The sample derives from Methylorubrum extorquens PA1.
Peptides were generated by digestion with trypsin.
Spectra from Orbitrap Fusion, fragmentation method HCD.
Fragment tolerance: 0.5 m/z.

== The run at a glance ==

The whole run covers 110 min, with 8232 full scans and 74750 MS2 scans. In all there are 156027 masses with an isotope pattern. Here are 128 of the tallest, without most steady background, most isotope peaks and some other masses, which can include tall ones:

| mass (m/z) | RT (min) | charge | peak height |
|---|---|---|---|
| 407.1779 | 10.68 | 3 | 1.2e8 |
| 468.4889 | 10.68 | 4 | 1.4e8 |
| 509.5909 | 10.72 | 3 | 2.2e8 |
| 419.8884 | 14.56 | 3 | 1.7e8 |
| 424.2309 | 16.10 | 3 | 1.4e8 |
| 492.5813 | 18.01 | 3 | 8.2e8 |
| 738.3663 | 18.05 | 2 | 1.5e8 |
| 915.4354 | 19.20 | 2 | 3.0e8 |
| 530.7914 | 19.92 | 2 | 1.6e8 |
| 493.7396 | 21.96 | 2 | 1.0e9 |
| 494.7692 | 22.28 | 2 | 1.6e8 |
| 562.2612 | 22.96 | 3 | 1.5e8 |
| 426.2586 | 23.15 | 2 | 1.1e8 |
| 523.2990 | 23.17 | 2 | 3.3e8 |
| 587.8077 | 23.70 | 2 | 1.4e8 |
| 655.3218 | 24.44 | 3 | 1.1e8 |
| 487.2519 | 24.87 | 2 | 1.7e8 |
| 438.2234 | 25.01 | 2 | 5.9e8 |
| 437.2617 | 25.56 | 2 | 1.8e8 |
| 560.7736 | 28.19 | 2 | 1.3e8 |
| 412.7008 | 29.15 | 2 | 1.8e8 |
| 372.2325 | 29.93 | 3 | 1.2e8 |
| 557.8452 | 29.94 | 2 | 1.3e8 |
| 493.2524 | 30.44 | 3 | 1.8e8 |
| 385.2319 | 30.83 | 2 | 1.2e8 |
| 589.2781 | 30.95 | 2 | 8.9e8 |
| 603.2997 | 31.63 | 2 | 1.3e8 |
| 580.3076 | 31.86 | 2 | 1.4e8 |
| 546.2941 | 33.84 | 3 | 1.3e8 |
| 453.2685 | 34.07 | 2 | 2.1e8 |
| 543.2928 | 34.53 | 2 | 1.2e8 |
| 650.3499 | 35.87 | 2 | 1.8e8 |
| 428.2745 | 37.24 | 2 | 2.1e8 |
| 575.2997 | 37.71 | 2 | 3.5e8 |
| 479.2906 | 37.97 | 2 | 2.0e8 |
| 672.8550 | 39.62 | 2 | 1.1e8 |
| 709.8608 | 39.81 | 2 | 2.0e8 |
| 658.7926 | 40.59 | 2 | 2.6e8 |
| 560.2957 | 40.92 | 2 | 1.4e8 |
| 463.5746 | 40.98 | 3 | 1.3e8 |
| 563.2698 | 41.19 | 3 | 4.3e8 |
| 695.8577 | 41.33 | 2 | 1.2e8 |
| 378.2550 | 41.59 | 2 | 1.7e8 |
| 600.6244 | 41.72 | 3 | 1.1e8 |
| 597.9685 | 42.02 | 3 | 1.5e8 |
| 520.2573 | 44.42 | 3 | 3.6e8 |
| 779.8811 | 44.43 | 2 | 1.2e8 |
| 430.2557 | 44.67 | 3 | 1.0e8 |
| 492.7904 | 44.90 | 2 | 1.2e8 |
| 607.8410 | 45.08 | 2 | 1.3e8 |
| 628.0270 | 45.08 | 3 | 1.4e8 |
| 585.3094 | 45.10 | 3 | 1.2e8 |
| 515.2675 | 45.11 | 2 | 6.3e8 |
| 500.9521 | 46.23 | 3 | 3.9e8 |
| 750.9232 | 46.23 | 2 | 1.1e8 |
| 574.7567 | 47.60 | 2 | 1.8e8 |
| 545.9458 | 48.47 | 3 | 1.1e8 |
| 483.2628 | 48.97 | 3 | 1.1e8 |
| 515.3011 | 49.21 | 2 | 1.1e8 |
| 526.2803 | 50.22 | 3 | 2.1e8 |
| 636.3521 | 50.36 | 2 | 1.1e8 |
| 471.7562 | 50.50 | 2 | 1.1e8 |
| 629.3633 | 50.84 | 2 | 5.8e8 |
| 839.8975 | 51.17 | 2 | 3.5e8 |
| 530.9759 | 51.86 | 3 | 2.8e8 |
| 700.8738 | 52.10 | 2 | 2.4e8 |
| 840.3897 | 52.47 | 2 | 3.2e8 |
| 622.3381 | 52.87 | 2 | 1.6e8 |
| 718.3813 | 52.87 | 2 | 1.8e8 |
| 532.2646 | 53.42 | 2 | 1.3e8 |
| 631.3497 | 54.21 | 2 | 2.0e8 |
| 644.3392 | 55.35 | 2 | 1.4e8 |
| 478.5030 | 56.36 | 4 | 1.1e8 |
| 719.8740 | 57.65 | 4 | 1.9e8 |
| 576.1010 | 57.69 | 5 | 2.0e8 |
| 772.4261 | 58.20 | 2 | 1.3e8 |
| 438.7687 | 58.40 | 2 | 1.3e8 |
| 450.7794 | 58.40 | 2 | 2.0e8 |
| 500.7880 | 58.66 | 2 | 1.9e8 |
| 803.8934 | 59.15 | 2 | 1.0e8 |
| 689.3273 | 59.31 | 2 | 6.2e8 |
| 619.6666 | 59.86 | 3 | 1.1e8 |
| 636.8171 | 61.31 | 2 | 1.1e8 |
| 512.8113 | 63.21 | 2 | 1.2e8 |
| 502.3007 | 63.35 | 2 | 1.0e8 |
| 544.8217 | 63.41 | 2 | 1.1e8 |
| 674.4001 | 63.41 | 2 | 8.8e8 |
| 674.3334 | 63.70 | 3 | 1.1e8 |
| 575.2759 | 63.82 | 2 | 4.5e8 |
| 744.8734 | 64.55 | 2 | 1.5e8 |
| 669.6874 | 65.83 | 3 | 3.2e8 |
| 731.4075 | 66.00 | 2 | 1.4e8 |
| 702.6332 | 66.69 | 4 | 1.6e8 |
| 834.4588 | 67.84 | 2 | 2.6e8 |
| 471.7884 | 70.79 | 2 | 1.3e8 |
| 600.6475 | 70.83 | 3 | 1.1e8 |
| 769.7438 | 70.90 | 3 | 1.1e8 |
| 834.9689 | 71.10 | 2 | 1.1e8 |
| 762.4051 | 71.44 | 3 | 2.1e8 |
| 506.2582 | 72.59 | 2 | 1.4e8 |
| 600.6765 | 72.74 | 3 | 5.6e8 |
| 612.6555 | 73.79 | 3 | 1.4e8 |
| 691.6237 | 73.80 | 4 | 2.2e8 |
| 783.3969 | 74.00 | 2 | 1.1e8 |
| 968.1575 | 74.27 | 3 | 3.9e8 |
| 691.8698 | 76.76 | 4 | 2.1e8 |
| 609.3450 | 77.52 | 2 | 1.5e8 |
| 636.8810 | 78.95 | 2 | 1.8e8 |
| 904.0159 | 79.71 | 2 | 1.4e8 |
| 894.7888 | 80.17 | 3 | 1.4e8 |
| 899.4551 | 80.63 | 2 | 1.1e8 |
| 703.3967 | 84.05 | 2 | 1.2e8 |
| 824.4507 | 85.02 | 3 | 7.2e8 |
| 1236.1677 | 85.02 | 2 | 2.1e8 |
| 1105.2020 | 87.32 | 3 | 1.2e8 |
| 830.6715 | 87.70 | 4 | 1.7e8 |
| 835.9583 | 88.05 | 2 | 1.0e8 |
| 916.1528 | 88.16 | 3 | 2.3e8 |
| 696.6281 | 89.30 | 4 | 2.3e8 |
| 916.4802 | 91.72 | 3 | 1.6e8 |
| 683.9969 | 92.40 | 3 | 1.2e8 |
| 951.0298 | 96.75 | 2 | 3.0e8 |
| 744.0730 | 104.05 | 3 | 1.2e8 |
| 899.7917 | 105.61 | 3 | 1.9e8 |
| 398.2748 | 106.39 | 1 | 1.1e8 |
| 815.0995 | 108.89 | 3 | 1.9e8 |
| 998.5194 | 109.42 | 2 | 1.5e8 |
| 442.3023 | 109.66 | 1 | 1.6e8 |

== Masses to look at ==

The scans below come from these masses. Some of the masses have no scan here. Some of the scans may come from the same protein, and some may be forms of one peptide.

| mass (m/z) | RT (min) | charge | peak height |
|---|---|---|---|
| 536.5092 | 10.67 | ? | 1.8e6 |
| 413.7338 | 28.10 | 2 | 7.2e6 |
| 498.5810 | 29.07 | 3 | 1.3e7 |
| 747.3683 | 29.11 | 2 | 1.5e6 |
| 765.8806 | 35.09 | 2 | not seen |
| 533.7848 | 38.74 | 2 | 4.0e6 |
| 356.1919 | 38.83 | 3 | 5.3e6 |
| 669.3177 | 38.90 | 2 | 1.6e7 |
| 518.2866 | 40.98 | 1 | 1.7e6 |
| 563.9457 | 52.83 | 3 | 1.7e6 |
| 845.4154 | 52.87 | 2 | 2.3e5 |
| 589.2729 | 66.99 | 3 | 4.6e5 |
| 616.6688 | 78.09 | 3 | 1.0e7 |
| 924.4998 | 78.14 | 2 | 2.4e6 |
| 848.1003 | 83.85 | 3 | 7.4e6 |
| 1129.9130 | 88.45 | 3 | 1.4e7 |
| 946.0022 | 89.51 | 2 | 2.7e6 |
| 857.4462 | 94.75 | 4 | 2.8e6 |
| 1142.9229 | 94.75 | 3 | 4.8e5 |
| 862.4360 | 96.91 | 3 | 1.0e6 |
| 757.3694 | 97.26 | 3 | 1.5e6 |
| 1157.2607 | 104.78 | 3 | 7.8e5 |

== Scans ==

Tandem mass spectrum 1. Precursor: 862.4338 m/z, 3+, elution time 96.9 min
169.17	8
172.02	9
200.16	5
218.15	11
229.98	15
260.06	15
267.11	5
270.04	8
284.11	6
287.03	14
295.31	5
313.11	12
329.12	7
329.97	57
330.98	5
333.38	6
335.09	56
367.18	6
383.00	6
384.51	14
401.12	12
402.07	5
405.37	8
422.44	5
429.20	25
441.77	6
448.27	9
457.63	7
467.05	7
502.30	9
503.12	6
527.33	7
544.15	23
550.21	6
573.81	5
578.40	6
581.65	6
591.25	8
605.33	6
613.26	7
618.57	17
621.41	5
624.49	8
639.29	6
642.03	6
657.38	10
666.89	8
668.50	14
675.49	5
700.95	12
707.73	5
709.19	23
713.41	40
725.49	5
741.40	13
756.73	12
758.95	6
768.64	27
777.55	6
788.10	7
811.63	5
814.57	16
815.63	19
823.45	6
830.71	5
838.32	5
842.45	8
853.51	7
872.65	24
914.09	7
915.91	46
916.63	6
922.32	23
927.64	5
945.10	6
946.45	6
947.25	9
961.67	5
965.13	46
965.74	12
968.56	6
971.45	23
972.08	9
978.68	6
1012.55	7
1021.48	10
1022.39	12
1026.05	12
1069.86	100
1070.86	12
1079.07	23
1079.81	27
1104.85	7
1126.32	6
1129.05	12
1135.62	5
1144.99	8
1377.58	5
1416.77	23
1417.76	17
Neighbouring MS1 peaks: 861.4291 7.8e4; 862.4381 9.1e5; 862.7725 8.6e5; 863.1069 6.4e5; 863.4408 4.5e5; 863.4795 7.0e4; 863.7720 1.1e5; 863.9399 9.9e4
Peptide call: (+43.01)-GNDVDIVFEHPGEATFPVSTLVAK (very low, 35%); else another sequence or form (moderate, 65%)
Protein: Alcohol dehydrogenase (adhA, Q49134, Methylorubrum extorquens), if the peptide is right
Explained peaks: y2 at 218.15, y6 at 618.57, y8 at 814.57, y9 at 961.67, y14 at 1416.77, y14^2 at 709.19, y15^2 at 777.55, y17^2 at 915.91, y18^2 at 965.13, y19^2 at 1021.48, y21^2 at 1129.05, b3 at 329.97, b4 at 429.20, b5 at 544.15, b6 at 657.38, y2-H2O at 200.16, y15-H2O^2 at 768.64, b3-NH3 at 313.11, b6-H2O at 639.29, a4 at 401.12, y14 13C at 1417.76

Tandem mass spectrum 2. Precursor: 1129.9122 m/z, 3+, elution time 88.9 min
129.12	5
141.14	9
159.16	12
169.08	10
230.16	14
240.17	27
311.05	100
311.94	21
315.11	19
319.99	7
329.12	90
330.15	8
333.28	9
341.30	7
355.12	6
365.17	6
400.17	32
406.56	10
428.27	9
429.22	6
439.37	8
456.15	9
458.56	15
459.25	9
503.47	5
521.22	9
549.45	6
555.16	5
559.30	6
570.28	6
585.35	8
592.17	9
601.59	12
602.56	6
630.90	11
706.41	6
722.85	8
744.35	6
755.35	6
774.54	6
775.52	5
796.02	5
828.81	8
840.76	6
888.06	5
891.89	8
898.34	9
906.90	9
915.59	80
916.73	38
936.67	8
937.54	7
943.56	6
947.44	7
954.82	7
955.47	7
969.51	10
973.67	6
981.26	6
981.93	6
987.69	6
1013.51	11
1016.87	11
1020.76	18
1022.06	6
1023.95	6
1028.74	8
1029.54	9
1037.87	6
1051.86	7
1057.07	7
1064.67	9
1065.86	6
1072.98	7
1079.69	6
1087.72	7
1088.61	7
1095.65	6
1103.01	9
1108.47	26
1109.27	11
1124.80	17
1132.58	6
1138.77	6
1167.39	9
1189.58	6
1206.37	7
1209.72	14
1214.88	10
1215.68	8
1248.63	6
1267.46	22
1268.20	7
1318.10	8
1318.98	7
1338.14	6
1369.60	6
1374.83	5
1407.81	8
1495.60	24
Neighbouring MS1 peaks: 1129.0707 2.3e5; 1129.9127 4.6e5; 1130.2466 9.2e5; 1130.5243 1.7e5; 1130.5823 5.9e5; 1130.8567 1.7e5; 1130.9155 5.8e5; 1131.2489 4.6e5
Peptide call: (+27.99)-AASAAPAWTGQTAEAKDLYELGEIPPLGHVPAK (very low, 35%); else another sequence or form (moderate, 65%)
Protein: Alcohol dehydrogenase (adhA, Q49134, Methylorubrum extorquens), if the peptide is right
Explained peaks: y3 at 315.11, y9 at 915.59, y9^2 at 458.56, y10 at 1028.74, y12 at 1214.88, y20^2 at 1088.61, y24^2 at 1267.46, y25^2 at 1318.10, y29^3 at 1020.76, b4 at 329.12, b5 at 400.17, b9^2 at 428.27, b21^2 at 1087.72, y1-H2O at 129.12, b3-H2O at 240.17, b4-H2O at 311.05, a3 at 230.16, imm(W) at 159.16, y9 13C at 916.73, y12 13C at 1215.68

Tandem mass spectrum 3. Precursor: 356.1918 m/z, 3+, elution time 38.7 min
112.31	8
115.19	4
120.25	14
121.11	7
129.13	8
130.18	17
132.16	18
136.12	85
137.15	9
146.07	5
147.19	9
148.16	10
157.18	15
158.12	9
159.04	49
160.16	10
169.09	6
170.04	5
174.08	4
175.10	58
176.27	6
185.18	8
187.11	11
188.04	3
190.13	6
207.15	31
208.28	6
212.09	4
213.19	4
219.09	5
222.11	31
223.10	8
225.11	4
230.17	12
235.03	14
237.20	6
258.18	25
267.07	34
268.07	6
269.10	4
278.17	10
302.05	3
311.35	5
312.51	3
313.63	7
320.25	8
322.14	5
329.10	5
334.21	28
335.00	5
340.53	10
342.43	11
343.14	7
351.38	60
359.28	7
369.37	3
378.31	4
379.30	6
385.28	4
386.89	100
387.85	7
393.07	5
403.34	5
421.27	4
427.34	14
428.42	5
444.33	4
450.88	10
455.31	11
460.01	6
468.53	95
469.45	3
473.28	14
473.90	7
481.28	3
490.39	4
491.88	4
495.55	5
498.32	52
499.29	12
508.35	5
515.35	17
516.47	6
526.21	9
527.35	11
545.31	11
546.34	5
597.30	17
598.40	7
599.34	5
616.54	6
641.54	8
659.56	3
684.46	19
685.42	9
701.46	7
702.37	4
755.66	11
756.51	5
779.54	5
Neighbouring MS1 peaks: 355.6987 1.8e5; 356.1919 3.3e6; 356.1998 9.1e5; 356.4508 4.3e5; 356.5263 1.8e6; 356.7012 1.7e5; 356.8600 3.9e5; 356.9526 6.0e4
Peptide call: MYAWAIRR (very high, 99%)
Protein: Alcohol dehydrogenase (adhA, Q49134, Methylorubrum extorquens)
Explained peaks: y1 at 175.10, y3 at 444.33, y4 at 515.35, y5 at 701.46, y5^2 at 351.38, y6^2 at 386.89, y7^2 at 468.53, y3-NH3 at 427.34, a2 at 267.07, y4^2 or y6^3 at 258.18, imm(Y) at 136.12, imm(W) at 159.04, y3-NH3 13C at 428.42, y4 13C at 516.47, y5 13C at 702.37

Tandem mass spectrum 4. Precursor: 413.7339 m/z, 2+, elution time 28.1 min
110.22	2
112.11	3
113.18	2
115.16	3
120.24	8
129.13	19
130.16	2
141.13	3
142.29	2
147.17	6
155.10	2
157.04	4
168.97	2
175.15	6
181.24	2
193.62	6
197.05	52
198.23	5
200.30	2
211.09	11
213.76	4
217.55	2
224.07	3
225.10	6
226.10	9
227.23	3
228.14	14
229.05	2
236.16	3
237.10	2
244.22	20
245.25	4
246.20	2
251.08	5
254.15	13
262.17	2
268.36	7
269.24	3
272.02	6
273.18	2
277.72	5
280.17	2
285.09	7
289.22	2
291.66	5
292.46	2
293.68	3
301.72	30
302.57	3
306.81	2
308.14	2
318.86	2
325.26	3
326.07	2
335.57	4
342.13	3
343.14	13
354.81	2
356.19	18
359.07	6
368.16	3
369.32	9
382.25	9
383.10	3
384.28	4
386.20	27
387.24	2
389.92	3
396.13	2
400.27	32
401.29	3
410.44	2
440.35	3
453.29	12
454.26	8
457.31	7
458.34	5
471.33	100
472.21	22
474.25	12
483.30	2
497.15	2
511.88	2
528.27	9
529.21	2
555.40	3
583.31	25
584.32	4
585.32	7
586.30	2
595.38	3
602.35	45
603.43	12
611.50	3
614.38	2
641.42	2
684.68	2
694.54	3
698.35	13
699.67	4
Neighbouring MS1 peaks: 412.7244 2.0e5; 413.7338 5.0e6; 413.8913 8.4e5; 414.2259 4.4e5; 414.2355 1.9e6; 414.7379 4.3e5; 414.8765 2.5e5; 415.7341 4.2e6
Peptide call: (-17.03)-QLMARPK (very high, 99%)
Protein: Alcohol dehydrogenase (adhA, Q49134, Methylorubrum extorquens)
Explained peaks: y1 at 147.17, y2 at 244.22, y3 at 400.27, y4 at 471.33, y5 at 602.35, y5^2 at 301.72, b1 at 112.11, b2 at 225.10, b3 at 356.19, b5 at 583.31, y1-H2O at 129.13, y2-H2O at 226.10, y3-H2O at 382.25, y4-H2O at 453.29, y5-NH3 at 585.32, y6-NH3 at 698.35, a2 at 197.05, y3 13C at 401.29, y4 13C at 472.21, y5-NH3 13C at 586.30, y5 13C at 603.43

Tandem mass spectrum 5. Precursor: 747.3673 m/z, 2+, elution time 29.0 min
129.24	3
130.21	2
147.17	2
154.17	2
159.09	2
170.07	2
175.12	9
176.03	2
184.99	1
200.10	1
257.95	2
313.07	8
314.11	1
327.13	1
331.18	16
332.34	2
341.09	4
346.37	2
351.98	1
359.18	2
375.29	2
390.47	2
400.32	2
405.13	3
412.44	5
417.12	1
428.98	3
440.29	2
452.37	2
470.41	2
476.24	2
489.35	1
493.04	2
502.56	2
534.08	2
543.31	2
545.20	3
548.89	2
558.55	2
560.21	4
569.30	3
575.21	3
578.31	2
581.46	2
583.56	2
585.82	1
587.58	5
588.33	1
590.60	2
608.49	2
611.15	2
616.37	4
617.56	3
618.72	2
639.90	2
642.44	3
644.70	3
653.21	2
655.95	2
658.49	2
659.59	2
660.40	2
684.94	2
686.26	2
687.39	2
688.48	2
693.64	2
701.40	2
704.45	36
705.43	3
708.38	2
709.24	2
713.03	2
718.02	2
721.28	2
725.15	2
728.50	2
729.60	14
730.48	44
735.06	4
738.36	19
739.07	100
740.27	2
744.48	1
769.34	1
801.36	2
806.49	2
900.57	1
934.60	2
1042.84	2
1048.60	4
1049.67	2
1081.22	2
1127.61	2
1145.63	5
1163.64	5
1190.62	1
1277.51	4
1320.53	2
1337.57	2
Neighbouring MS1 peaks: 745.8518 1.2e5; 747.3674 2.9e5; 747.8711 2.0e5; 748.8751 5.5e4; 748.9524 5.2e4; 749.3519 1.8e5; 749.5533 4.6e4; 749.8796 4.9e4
Peptide call: QASAANQFVMDRR (very high, 98%)
Protein: Alcohol dehydrogenase (adhA, Q49134, Methylorubrum extorquens)
Explained peaks: y1 at 175.12, y2 at 331.18, b11 at 1163.64, y2-H2O at 313.07, y11-NH3 at 1277.51, b4-NH3 at 341.09, b11-H2O at 1145.63, precursor-H2O^2 at 738.36

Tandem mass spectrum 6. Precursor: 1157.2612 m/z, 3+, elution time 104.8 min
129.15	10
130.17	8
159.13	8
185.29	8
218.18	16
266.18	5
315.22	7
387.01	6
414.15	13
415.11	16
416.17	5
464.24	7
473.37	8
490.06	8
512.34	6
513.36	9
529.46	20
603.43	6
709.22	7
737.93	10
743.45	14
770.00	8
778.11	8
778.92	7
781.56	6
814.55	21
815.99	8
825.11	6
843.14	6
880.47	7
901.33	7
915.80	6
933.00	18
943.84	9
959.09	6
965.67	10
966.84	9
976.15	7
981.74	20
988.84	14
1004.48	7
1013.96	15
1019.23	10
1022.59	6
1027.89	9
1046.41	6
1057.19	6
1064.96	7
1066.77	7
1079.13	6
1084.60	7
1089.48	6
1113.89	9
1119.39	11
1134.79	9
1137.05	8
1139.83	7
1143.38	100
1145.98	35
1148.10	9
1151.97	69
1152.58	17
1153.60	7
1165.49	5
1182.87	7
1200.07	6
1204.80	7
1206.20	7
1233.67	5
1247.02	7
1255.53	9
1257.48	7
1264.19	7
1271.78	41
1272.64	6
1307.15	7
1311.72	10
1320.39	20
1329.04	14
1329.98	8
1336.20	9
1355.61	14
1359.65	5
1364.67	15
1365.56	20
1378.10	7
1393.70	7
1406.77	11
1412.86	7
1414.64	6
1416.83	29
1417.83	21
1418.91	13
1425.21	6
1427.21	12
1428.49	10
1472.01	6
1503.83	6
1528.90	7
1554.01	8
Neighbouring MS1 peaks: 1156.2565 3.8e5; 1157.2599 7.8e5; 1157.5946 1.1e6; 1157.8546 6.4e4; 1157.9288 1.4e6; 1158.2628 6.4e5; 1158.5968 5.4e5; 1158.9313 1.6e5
Peptide call: (+43.01)-AIWDITGKGNDVDIVFEHPGEATFPVSTLVAK (moderate, 80%); else another sequence or form (very low, 20%)
Protein: Alcohol dehydrogenase (adhA, Q49134, Methylorubrum extorquens), if the peptide is right
Explained peaks: y2 at 218.18, y5^2 at 266.18, y8 at 814.55, y14 at 1416.83, y15 at 1554.01, y20^2 at 1079.13, y24^2 at 1271.78, y26^2 at 1364.67, y27^3 at 943.84, y29^2 at 1528.90, b3 at 414.15, b6 at 743.45, b17^2 at 959.09, b18^2 at 1027.89, b22^2 at 1204.80, b23^2 at 1255.53, b24^2 at 1329.04, y1-H2O at 129.15, y5-H2O at 513.36, imm(W) at 159.13, y14 13C at 1417.83

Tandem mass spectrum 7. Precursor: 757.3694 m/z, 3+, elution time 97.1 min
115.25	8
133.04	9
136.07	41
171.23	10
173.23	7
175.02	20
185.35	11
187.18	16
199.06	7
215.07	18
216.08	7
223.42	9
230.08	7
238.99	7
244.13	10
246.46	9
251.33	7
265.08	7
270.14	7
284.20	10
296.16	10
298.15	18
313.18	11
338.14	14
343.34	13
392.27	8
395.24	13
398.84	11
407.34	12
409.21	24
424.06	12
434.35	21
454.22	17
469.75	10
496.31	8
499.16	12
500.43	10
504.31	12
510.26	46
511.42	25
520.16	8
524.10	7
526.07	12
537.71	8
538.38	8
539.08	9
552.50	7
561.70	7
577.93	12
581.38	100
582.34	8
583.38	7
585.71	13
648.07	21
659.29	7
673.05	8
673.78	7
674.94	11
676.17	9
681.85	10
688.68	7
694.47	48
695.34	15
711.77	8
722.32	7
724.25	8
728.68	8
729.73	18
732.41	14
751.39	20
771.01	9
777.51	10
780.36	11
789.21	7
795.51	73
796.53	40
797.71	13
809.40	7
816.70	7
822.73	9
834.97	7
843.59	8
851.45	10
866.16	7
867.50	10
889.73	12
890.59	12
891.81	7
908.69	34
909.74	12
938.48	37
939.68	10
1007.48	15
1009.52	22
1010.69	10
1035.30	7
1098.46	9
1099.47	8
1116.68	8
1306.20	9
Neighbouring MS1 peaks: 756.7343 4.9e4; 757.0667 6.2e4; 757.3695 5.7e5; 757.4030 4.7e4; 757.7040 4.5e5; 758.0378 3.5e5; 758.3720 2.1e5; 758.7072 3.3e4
Peptide call: HLTWEEAAC(+57.02)YTLTLATAYR (very high, 99%)
Protein: Alcohol dehydrogenase (adhA, Q49134, Methylorubrum extorquens)
Explained peaks: y1 at 175.02, y2 at 338.14, y3 at 409.21, y4 at 510.26, y5 at 581.38, y6 at 694.47, y7 at 795.51, y8 at 908.69, y9 at 1009.52, b2 at 251.33, b4 at 538.38, b7^2 at 434.35, b8 at 938.48, b8^2 at 469.75, b9 at 1098.46, b11^2 at 681.85, y3-NH3 at 392.27, y7-H2O at 777.51, y8-H2O at 890.59, y9-H2O^2 at 496.31, b11-H2O^2 at 673.05, precursor-H2O^3 at 751.39, imm(Y) at 136.07, y5 13C at 582.34, y6 13C at 695.34, y7 13C at 796.53, y8 13C at 909.74

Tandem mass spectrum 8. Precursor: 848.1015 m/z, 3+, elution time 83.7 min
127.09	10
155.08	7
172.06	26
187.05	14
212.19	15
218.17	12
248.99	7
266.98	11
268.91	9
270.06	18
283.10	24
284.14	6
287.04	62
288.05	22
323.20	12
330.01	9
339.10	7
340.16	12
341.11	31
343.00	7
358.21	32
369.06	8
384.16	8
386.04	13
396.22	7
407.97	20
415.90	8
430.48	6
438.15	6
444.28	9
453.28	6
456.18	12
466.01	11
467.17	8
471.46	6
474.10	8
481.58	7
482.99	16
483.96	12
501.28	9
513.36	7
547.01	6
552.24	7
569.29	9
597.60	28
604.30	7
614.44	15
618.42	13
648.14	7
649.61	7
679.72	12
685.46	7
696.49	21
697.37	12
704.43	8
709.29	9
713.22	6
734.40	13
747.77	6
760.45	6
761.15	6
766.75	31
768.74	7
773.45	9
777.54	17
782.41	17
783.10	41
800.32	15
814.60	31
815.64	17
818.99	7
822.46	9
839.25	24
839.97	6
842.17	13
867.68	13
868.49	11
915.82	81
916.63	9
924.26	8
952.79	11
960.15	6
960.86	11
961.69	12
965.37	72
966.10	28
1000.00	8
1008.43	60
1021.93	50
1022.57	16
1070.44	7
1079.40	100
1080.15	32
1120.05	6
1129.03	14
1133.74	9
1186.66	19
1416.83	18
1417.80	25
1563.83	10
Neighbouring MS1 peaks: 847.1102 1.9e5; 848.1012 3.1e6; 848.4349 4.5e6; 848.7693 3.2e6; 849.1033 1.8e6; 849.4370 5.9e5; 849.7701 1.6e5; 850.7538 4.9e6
Peptide call: GNDVDIVFEHPGEATFPVSTLVAK (very high, 99%)
Protein: Alcohol dehydrogenase (adhA, Q49134, Methylorubrum extorquens)
Explained peaks: y2 at 218.17, y4 at 430.48, y6 at 618.42, y8 at 814.60, y8^2 at 407.97, y9 at 961.69, y9^2 at 481.58, y11 at 1133.74, y14 at 1416.83, y14^2 at 709.29, y15^2 at 777.54, y17^2 at 915.82, y18^2 at 965.37, y19^2 at 1021.93, y20^2 at 1079.40, y21^2 at 1129.03, b2 at 172.06, b3 at 287.04, b4 at 386.04, b5 at 501.28, b6 at 614.44, b7 at 713.22, y5-H2O at 513.36, b2-NH3 at 155.08, b3-NH3 at 270.06, b4-NH3 at 369.06, b15-H2O^2 at 782.41, a4 at 358.21, a7 at 685.46, b13-H2O^2 or b7-NH3 at 696.49, y8 13C at 815.64

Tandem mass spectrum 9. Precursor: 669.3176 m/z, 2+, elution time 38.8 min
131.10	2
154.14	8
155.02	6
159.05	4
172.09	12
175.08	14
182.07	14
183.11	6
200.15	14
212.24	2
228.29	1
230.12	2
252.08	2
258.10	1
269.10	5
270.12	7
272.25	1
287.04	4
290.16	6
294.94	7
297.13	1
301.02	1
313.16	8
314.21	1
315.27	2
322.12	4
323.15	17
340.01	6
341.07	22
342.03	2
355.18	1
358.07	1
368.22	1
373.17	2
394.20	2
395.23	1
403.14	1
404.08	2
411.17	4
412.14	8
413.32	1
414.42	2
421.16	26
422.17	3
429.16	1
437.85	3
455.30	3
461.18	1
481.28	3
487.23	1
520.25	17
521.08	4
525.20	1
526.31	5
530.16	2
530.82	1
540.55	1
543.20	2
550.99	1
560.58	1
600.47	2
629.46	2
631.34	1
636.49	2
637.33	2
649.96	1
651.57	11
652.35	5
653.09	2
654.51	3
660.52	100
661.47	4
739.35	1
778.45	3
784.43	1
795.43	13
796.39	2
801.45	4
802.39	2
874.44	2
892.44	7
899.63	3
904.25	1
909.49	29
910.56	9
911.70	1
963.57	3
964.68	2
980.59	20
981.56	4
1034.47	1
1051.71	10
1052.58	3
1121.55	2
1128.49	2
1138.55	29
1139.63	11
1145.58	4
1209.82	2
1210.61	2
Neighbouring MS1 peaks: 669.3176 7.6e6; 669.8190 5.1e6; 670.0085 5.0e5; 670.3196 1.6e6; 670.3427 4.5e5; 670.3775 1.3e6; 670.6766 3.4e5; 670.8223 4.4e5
Peptide call: QASAANQFVMDR (very high, 99%)
Protein: Alcohol dehydrogenase (adhA, Q49134, Methylorubrum extorquens)
Explained peaks: y1 at 175.08, y2 at 290.16, y3 at 421.16, y4 at 520.25, y6 at 795.43, y7 at 909.49, y7^2 at 455.30, y8 at 980.59, y9 at 1051.71, y10 at 1138.55, b2 at 200.15, b3 at 287.04, y6-NH3 at 778.45, y7-NH3 at 892.44, b2-H2O at 182.07, b3-H2O at 269.10, b3-NH3 at 270.12, b4-NH3 at 341.07, b5-H2O at 411.17, b5-NH3 at 412.14, b8-NH3 at 801.45, b11-H2O at 1145.58, a2 at 172.09, precursor-H2O^2 at 660.52, b5-NH3 13C at 413.32, y3 13C at 422.17, y4 13C at 521.08, y6 13C at 796.39, b8-NH3 13C at 802.39, y7 13C at 910.56, y8 13C at 981.56, y9 13C at 1052.58, y10 13C at 1139.63

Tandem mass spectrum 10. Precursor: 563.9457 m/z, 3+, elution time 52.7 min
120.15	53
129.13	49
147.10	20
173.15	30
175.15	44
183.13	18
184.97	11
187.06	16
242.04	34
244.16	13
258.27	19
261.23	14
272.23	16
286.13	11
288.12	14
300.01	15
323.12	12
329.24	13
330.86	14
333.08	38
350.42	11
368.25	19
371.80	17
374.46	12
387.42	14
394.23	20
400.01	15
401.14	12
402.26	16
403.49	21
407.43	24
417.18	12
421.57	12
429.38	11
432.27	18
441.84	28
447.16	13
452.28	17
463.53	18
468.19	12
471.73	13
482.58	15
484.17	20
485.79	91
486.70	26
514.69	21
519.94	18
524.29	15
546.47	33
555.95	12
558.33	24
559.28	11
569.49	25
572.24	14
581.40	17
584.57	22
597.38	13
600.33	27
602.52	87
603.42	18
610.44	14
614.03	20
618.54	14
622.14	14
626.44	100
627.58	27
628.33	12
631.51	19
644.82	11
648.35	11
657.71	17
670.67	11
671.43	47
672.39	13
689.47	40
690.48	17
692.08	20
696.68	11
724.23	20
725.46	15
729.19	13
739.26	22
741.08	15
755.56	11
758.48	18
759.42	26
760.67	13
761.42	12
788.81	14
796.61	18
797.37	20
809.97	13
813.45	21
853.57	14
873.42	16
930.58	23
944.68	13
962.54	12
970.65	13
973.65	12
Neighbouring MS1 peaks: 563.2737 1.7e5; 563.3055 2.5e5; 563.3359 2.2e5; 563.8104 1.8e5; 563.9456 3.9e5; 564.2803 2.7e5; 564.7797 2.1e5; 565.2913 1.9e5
Peptide call: GEYHIAGSDASGIVWK (very high, 99%)
Protein: Alcohol dehydrogenase (adhA, Q49134, Methylorubrum extorquens)
Explained peaks: y1 at 147.10, y2 at 333.08, y3 at 432.27, y6 at 689.47, y7 at 760.67, y9 at 962.54, b2 at 187.06, b5 at 600.33, b9 at 930.58, y1-H2O at 129.13, y5 or y12^2 at 602.52, y6 13C at 690.48

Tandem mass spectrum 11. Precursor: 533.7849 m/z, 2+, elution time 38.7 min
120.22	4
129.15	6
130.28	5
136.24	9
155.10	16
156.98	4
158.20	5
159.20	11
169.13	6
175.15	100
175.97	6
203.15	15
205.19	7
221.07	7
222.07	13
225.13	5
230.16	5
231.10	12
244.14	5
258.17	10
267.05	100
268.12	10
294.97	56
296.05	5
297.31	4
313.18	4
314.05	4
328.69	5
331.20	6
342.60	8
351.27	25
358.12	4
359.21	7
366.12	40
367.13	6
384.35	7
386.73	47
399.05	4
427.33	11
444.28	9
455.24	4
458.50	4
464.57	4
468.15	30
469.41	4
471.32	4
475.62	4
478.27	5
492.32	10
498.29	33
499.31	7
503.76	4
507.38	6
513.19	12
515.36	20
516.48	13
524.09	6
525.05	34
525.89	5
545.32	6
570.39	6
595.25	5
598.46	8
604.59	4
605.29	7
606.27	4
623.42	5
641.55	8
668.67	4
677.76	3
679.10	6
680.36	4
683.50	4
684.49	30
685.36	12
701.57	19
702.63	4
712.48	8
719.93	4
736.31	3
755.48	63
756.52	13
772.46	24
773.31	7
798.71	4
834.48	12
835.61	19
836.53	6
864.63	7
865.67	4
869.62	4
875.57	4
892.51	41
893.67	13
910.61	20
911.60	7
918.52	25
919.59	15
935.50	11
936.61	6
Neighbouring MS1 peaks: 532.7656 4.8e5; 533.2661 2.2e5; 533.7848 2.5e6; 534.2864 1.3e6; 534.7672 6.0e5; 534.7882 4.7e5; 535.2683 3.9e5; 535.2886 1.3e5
The same neutral mass as scan 3, at another charge and at about the same time. Recurring here: that scan's y1, y3, y4, y5, y5^2 and y6^2.
Peptide call: MYAWAIRR (very high, 99%)
Protein: Alcohol dehydrogenase (adhA, Q49134, Methylorubrum extorquens)
Explained peaks: y1 at 175.15, y2 at 331.20, y3 at 444.28, y4 at 515.36, y4^2 at 258.17, y5 at 701.57, y5^2 at 351.27, y6 at 772.46, y6^2 at 386.73, y7 at 935.50, b2 at 294.97, b3 at 366.12, b5 at 623.42, b6 at 736.31, b7 at 892.51, y3-NH3 at 427.33, y4-NH3 at 498.29, y6-NH3 at 755.48, y7-NH3 at 918.52, b5-H2O at 605.29, a2 at 267.05, a5 at 595.25, precursor-H2O^2 at 525.05, imm(Y) at 136.24, imm(W) at 159.20, b3 13C at 367.13, y4-NH3 13C at 499.31, y5 13C at 702.63, y6-NH3 13C at 756.52, y6 13C at 773.31, b7 13C at 893.67, y7-NH3 13C at 919.59, y7 13C at 936.61

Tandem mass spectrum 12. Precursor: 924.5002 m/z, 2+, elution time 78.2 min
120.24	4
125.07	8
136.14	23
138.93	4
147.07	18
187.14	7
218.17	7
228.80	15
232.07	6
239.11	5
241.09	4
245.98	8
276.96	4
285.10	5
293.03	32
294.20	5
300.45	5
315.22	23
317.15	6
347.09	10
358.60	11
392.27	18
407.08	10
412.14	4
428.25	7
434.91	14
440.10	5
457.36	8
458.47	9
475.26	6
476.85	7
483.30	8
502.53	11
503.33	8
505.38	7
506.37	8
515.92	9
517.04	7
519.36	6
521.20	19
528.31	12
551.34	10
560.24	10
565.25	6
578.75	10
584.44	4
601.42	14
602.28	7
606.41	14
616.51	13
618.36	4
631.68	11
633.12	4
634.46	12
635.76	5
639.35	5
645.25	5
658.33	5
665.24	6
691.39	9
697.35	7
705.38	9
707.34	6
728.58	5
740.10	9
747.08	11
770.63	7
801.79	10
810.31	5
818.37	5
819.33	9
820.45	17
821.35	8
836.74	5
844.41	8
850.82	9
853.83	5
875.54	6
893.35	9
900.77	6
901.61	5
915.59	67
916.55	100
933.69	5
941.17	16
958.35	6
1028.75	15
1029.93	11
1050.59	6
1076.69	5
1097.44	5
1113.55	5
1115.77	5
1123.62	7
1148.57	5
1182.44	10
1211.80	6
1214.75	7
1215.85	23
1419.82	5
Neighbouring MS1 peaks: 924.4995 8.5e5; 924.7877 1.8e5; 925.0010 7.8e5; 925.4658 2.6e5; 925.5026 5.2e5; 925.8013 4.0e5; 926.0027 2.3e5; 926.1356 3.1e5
Peptide call: DLYELGEIPPLGHVPAK (very high, 99%)
Protein: Alcohol dehydrogenase (adhA, Q49134, Methylorubrum extorquens)
Explained peaks: y1 at 147.07, y2 at 218.17, y3 at 315.22, y5 at 551.34, y9^2 at 458.47, y10 at 1028.75, y12 at 1214.75, b3 at 392.27, b4 at 521.20, b5 at 634.46, b6 at 691.39, b7 at 820.45, b8 at 933.69, b5-H2O at 616.51, a5 at 606.41, imm(Y) at 136.14, b7 13C at 821.35, y10 13C at 1029.93

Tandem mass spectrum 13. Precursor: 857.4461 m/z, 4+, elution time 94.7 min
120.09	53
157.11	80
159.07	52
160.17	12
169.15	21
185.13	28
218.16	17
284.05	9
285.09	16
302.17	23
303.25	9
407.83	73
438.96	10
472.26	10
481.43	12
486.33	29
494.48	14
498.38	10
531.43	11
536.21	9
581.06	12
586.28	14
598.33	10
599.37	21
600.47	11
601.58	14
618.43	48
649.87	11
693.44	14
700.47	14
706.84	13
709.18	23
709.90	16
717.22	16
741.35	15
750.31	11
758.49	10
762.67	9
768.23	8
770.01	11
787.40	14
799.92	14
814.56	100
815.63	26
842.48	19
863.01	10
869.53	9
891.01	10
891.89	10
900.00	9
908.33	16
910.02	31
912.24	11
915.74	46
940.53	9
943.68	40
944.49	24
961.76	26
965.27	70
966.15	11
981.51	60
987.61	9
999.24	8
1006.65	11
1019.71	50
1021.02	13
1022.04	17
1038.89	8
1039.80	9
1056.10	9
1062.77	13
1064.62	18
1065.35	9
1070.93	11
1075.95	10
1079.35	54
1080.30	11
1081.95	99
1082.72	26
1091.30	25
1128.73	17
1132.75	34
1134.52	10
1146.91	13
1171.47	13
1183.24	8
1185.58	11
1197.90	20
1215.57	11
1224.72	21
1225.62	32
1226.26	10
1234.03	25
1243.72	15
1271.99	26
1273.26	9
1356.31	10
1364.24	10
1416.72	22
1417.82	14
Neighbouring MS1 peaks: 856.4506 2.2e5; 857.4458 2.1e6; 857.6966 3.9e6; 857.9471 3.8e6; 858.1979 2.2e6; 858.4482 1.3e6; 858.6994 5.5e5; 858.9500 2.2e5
Compared with scan 8, this peptide measures about 884.47 Da heavier. Shared peaks include scan 8's y9, y9^2, y14, y14^2, y17^2, y18^2, y20^2 and y21^2.
Peptide call: AIWDITGKGNDVDIVFEHPGEATFPVSTLVAK (very high, 99%)
Protein: Alcohol dehydrogenase (adhA, Q49134, Methylorubrum extorquens)
Explained peaks: y2 at 218.16, y5 at 531.43, y6 at 618.43, y8 at 814.56, y8^2 at 407.83, y9 at 961.76, y9^2 at 481.43, y10 at 1062.77, y14 at 1416.72, y14^2 at 709.18, y17^2 at 915.74, y18^2 at 965.27, y20^2 at 1079.35, y21^2 at 1128.73, y24^2 at 1271.99, y26^2 at 1364.24, y26^3 at 910.02, y27^3 at 943.68, y28^3 at 981.51, y29^3 at 1019.71, y30^3 at 1081.95, b2 at 185.13, b4 at 486.33, b5 at 599.37, b13^2 at 693.44, b22^2 at 1183.24, a2 at 157.11, b6 or y7-NH3 at 700.47, imm(F) at 120.09, imm(W) at 159.07, y8 13C at 815.63, y14 13C at 1417.82

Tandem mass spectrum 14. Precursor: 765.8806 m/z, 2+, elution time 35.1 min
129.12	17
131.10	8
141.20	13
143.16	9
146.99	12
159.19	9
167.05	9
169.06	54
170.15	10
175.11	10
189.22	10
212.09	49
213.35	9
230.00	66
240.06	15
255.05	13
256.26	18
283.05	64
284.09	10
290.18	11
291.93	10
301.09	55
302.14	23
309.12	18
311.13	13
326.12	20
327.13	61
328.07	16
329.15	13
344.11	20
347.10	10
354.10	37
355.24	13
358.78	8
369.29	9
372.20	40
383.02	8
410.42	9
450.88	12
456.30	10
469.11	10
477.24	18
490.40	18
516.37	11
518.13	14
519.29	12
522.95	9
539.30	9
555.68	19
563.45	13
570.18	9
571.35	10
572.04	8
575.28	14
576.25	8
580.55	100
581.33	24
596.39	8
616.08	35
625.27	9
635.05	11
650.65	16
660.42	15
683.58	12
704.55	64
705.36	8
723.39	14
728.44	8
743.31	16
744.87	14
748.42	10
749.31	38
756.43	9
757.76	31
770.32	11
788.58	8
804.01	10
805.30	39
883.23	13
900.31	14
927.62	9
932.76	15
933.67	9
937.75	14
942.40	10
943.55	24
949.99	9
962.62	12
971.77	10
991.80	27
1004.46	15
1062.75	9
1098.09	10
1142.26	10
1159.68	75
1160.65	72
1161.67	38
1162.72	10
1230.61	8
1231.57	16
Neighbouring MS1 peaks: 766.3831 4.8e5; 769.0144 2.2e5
Peptide call: AASAAPAWTGQTAEAK (very high, 99%)
Protein: Alcohol dehydrogenase (adhA, Q49134, Methylorubrum extorquens)
Explained peaks: y1 at 146.99, y3 at 347.10, y7 at 704.55, y8 at 805.30, y11 at 1159.68, y11^2 at 580.55, y12 at 1230.61, y12^2 at 616.08, b2 at 143.16, b3 at 230.00, b4 at 301.09, b5 at 372.20, b6 at 469.11, y1-H2O at 129.12, b3-H2O at 212.09, b4-H2O at 283.05, b5-H2O at 354.10, a5 at 344.11, precursor-NH3^2 at 757.76, imm(W) at 159.19, y7 13C at 705.36

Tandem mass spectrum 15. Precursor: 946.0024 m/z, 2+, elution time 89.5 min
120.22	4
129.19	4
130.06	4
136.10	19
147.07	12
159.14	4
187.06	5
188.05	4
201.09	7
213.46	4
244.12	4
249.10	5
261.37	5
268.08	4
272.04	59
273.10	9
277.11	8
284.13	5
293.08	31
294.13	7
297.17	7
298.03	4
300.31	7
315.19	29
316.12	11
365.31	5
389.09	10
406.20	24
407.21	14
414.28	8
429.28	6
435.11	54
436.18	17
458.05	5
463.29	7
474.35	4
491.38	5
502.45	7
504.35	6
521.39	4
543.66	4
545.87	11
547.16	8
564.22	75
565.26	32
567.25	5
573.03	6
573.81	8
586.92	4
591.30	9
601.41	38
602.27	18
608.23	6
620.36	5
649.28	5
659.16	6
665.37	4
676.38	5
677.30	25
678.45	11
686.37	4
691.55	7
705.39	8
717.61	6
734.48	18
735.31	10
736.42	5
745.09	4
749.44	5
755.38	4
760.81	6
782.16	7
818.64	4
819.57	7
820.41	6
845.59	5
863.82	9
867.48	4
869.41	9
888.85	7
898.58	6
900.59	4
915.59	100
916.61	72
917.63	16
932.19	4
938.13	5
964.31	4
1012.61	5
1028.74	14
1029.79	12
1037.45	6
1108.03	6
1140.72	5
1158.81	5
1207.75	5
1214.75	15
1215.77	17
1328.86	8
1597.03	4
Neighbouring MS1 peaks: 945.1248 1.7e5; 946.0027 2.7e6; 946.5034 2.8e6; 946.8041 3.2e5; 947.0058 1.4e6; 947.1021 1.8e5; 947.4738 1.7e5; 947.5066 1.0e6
Against scan 12, the neutral mass is about 43.00 Da heavier. Shared peaks include scan 12's y1, y3, y10 and y12. Shifted by that mass: scan 12's b3 to 435.11, b4 to 564.22, b5 to 677.30, b6 to 734.48.
Peptide call: (+43.01)-DLYELGEIPPLGHVPAK (moderate, 80%); else another sequence or form (very low, 20%)
Protein: Alcohol dehydrogenase (adhA, Q49134, Methylorubrum extorquens), if the peptide is right
Explained peaks: y1 at 147.07, y3 at 315.19, y4 at 414.28, y9 at 915.59, y10 at 1028.74, y12 at 1214.75, b1 at 159.14, b2 at 272.04, b3 at 435.11, b4 at 564.22, b5 at 677.30, b6 at 734.48, y1-H2O at 129.19, y2-NH3 at 201.09, y3-H2O at 297.17, y6-NH3 at 591.30, y9-NH3 at 898.58, y11-NH3 at 1140.72, b4-NH3 at 547.16, b5-H2O at 659.16, a2 at 244.12, a5 at 649.28, imm(Y) at 136.10, b3 13C at 436.18, b4 13C at 565.26, b5 13C at 678.45, b6 13C at 735.31, y9 13C at 916.61

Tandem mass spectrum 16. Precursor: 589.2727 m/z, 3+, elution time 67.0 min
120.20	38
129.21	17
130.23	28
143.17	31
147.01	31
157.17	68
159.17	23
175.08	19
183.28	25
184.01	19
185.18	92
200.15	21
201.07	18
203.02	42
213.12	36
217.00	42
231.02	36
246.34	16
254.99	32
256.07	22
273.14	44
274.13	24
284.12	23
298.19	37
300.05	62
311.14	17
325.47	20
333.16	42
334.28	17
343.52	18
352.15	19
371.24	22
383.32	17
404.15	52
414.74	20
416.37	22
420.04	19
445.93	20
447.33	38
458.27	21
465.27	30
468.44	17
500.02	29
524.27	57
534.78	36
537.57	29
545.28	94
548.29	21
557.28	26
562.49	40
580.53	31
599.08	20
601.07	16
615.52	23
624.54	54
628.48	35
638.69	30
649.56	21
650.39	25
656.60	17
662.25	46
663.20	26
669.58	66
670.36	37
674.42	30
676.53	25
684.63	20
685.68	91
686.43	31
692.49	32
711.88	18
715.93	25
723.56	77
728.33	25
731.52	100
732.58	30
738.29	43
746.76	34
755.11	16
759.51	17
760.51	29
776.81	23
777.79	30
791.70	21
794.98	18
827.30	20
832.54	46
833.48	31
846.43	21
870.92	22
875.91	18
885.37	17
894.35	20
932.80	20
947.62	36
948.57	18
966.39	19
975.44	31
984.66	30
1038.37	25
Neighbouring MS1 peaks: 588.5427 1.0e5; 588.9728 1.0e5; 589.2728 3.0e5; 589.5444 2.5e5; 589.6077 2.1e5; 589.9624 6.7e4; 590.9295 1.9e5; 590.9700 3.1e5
Peptide call: RVDPC(+57.02)MSEVFPWDK (high, 85%); else another sequence or form (very low, 15%)
Protein: Alcohol dehydrogenase (adhA, Q49134, Methylorubrum extorquens)
Explained peaks: y1 at 147.01, y4 at 545.28, y5 at 692.49, b3 at 371.24, b4 at 468.44, b5 at 628.48, b6 at 759.51, b7 at 846.43, b8 at 975.44, imm(F) at 120.20, imm(W) at 159.17

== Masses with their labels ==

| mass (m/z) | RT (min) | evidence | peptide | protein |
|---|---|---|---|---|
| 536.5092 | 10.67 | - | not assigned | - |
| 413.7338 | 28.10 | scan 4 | (-17.03)-QLMARPK | adhA |
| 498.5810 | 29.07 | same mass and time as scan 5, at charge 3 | QASAANQFVMDRR | adhA |
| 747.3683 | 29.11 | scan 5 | QASAANQFVMDRR | adhA |
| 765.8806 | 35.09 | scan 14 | AASAAPAWTGQTAEAK | adhA |
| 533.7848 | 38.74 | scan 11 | MYAWAIRR | adhA |
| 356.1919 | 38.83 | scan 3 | MYAWAIRR | adhA |
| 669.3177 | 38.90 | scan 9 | QASAANQFVMDR | adhA |
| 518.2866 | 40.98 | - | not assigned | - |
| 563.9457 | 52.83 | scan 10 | GEYHIAGSDASGIVWK | adhA |
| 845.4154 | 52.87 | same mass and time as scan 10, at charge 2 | GEYHIAGSDASGIVWK | adhA |
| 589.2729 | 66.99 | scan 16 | RVDPC(+57.02)MSEVFPWDK | adhA |
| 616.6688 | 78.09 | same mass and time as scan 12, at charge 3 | DLYELGEIPPLGHVPAK | adhA |
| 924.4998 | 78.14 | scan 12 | DLYELGEIPPLGHVPAK | adhA |
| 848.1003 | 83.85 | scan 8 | GNDVDIVFEHPGEATFPVSTLVAK | adhA |
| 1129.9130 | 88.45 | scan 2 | (+27.99)-AASAAPAWTGQTAEAKDLYELGEIPPLGHVPAK (only a guess) | adhA, if the peptide is right |
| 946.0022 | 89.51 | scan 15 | (+43.01)-DLYELGEIPPLGHVPAK (uncertain) | adhA, if the peptide is right |
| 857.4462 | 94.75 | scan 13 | AIWDITGKGNDVDIVFEHPGEATFPVSTLVAK | adhA |
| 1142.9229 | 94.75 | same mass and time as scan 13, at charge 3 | AIWDITGKGNDVDIVFEHPGEATFPVSTLVAK | adhA |
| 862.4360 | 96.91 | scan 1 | (+43.01)-GNDVDIVFEHPGEATFPVSTLVAK (only a guess) | adhA, if the peptide is right |
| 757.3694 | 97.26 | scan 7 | HLTWEEAAC(+57.02)YTLTLATAYR | adhA |
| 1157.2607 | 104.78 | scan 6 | (+43.01)-AIWDITGKGNDVDIVFEHPGEATFPVSTLVAK (uncertain) | adhA, if the peptide is right |

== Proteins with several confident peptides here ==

- Scans 3, 4, 5, 7, 8, 9, 10, 11, 12, 13, 14 and 16: 11 peptides of Alcohol dehydrogenase (adhA, Q49134, Methylorubrum extorquens). These scans cover residues 2-42, 97-112, 173-198, 292-323 and 363-388 of its 432 residues. Scans 1, 2, 6 and 15 may belong here too.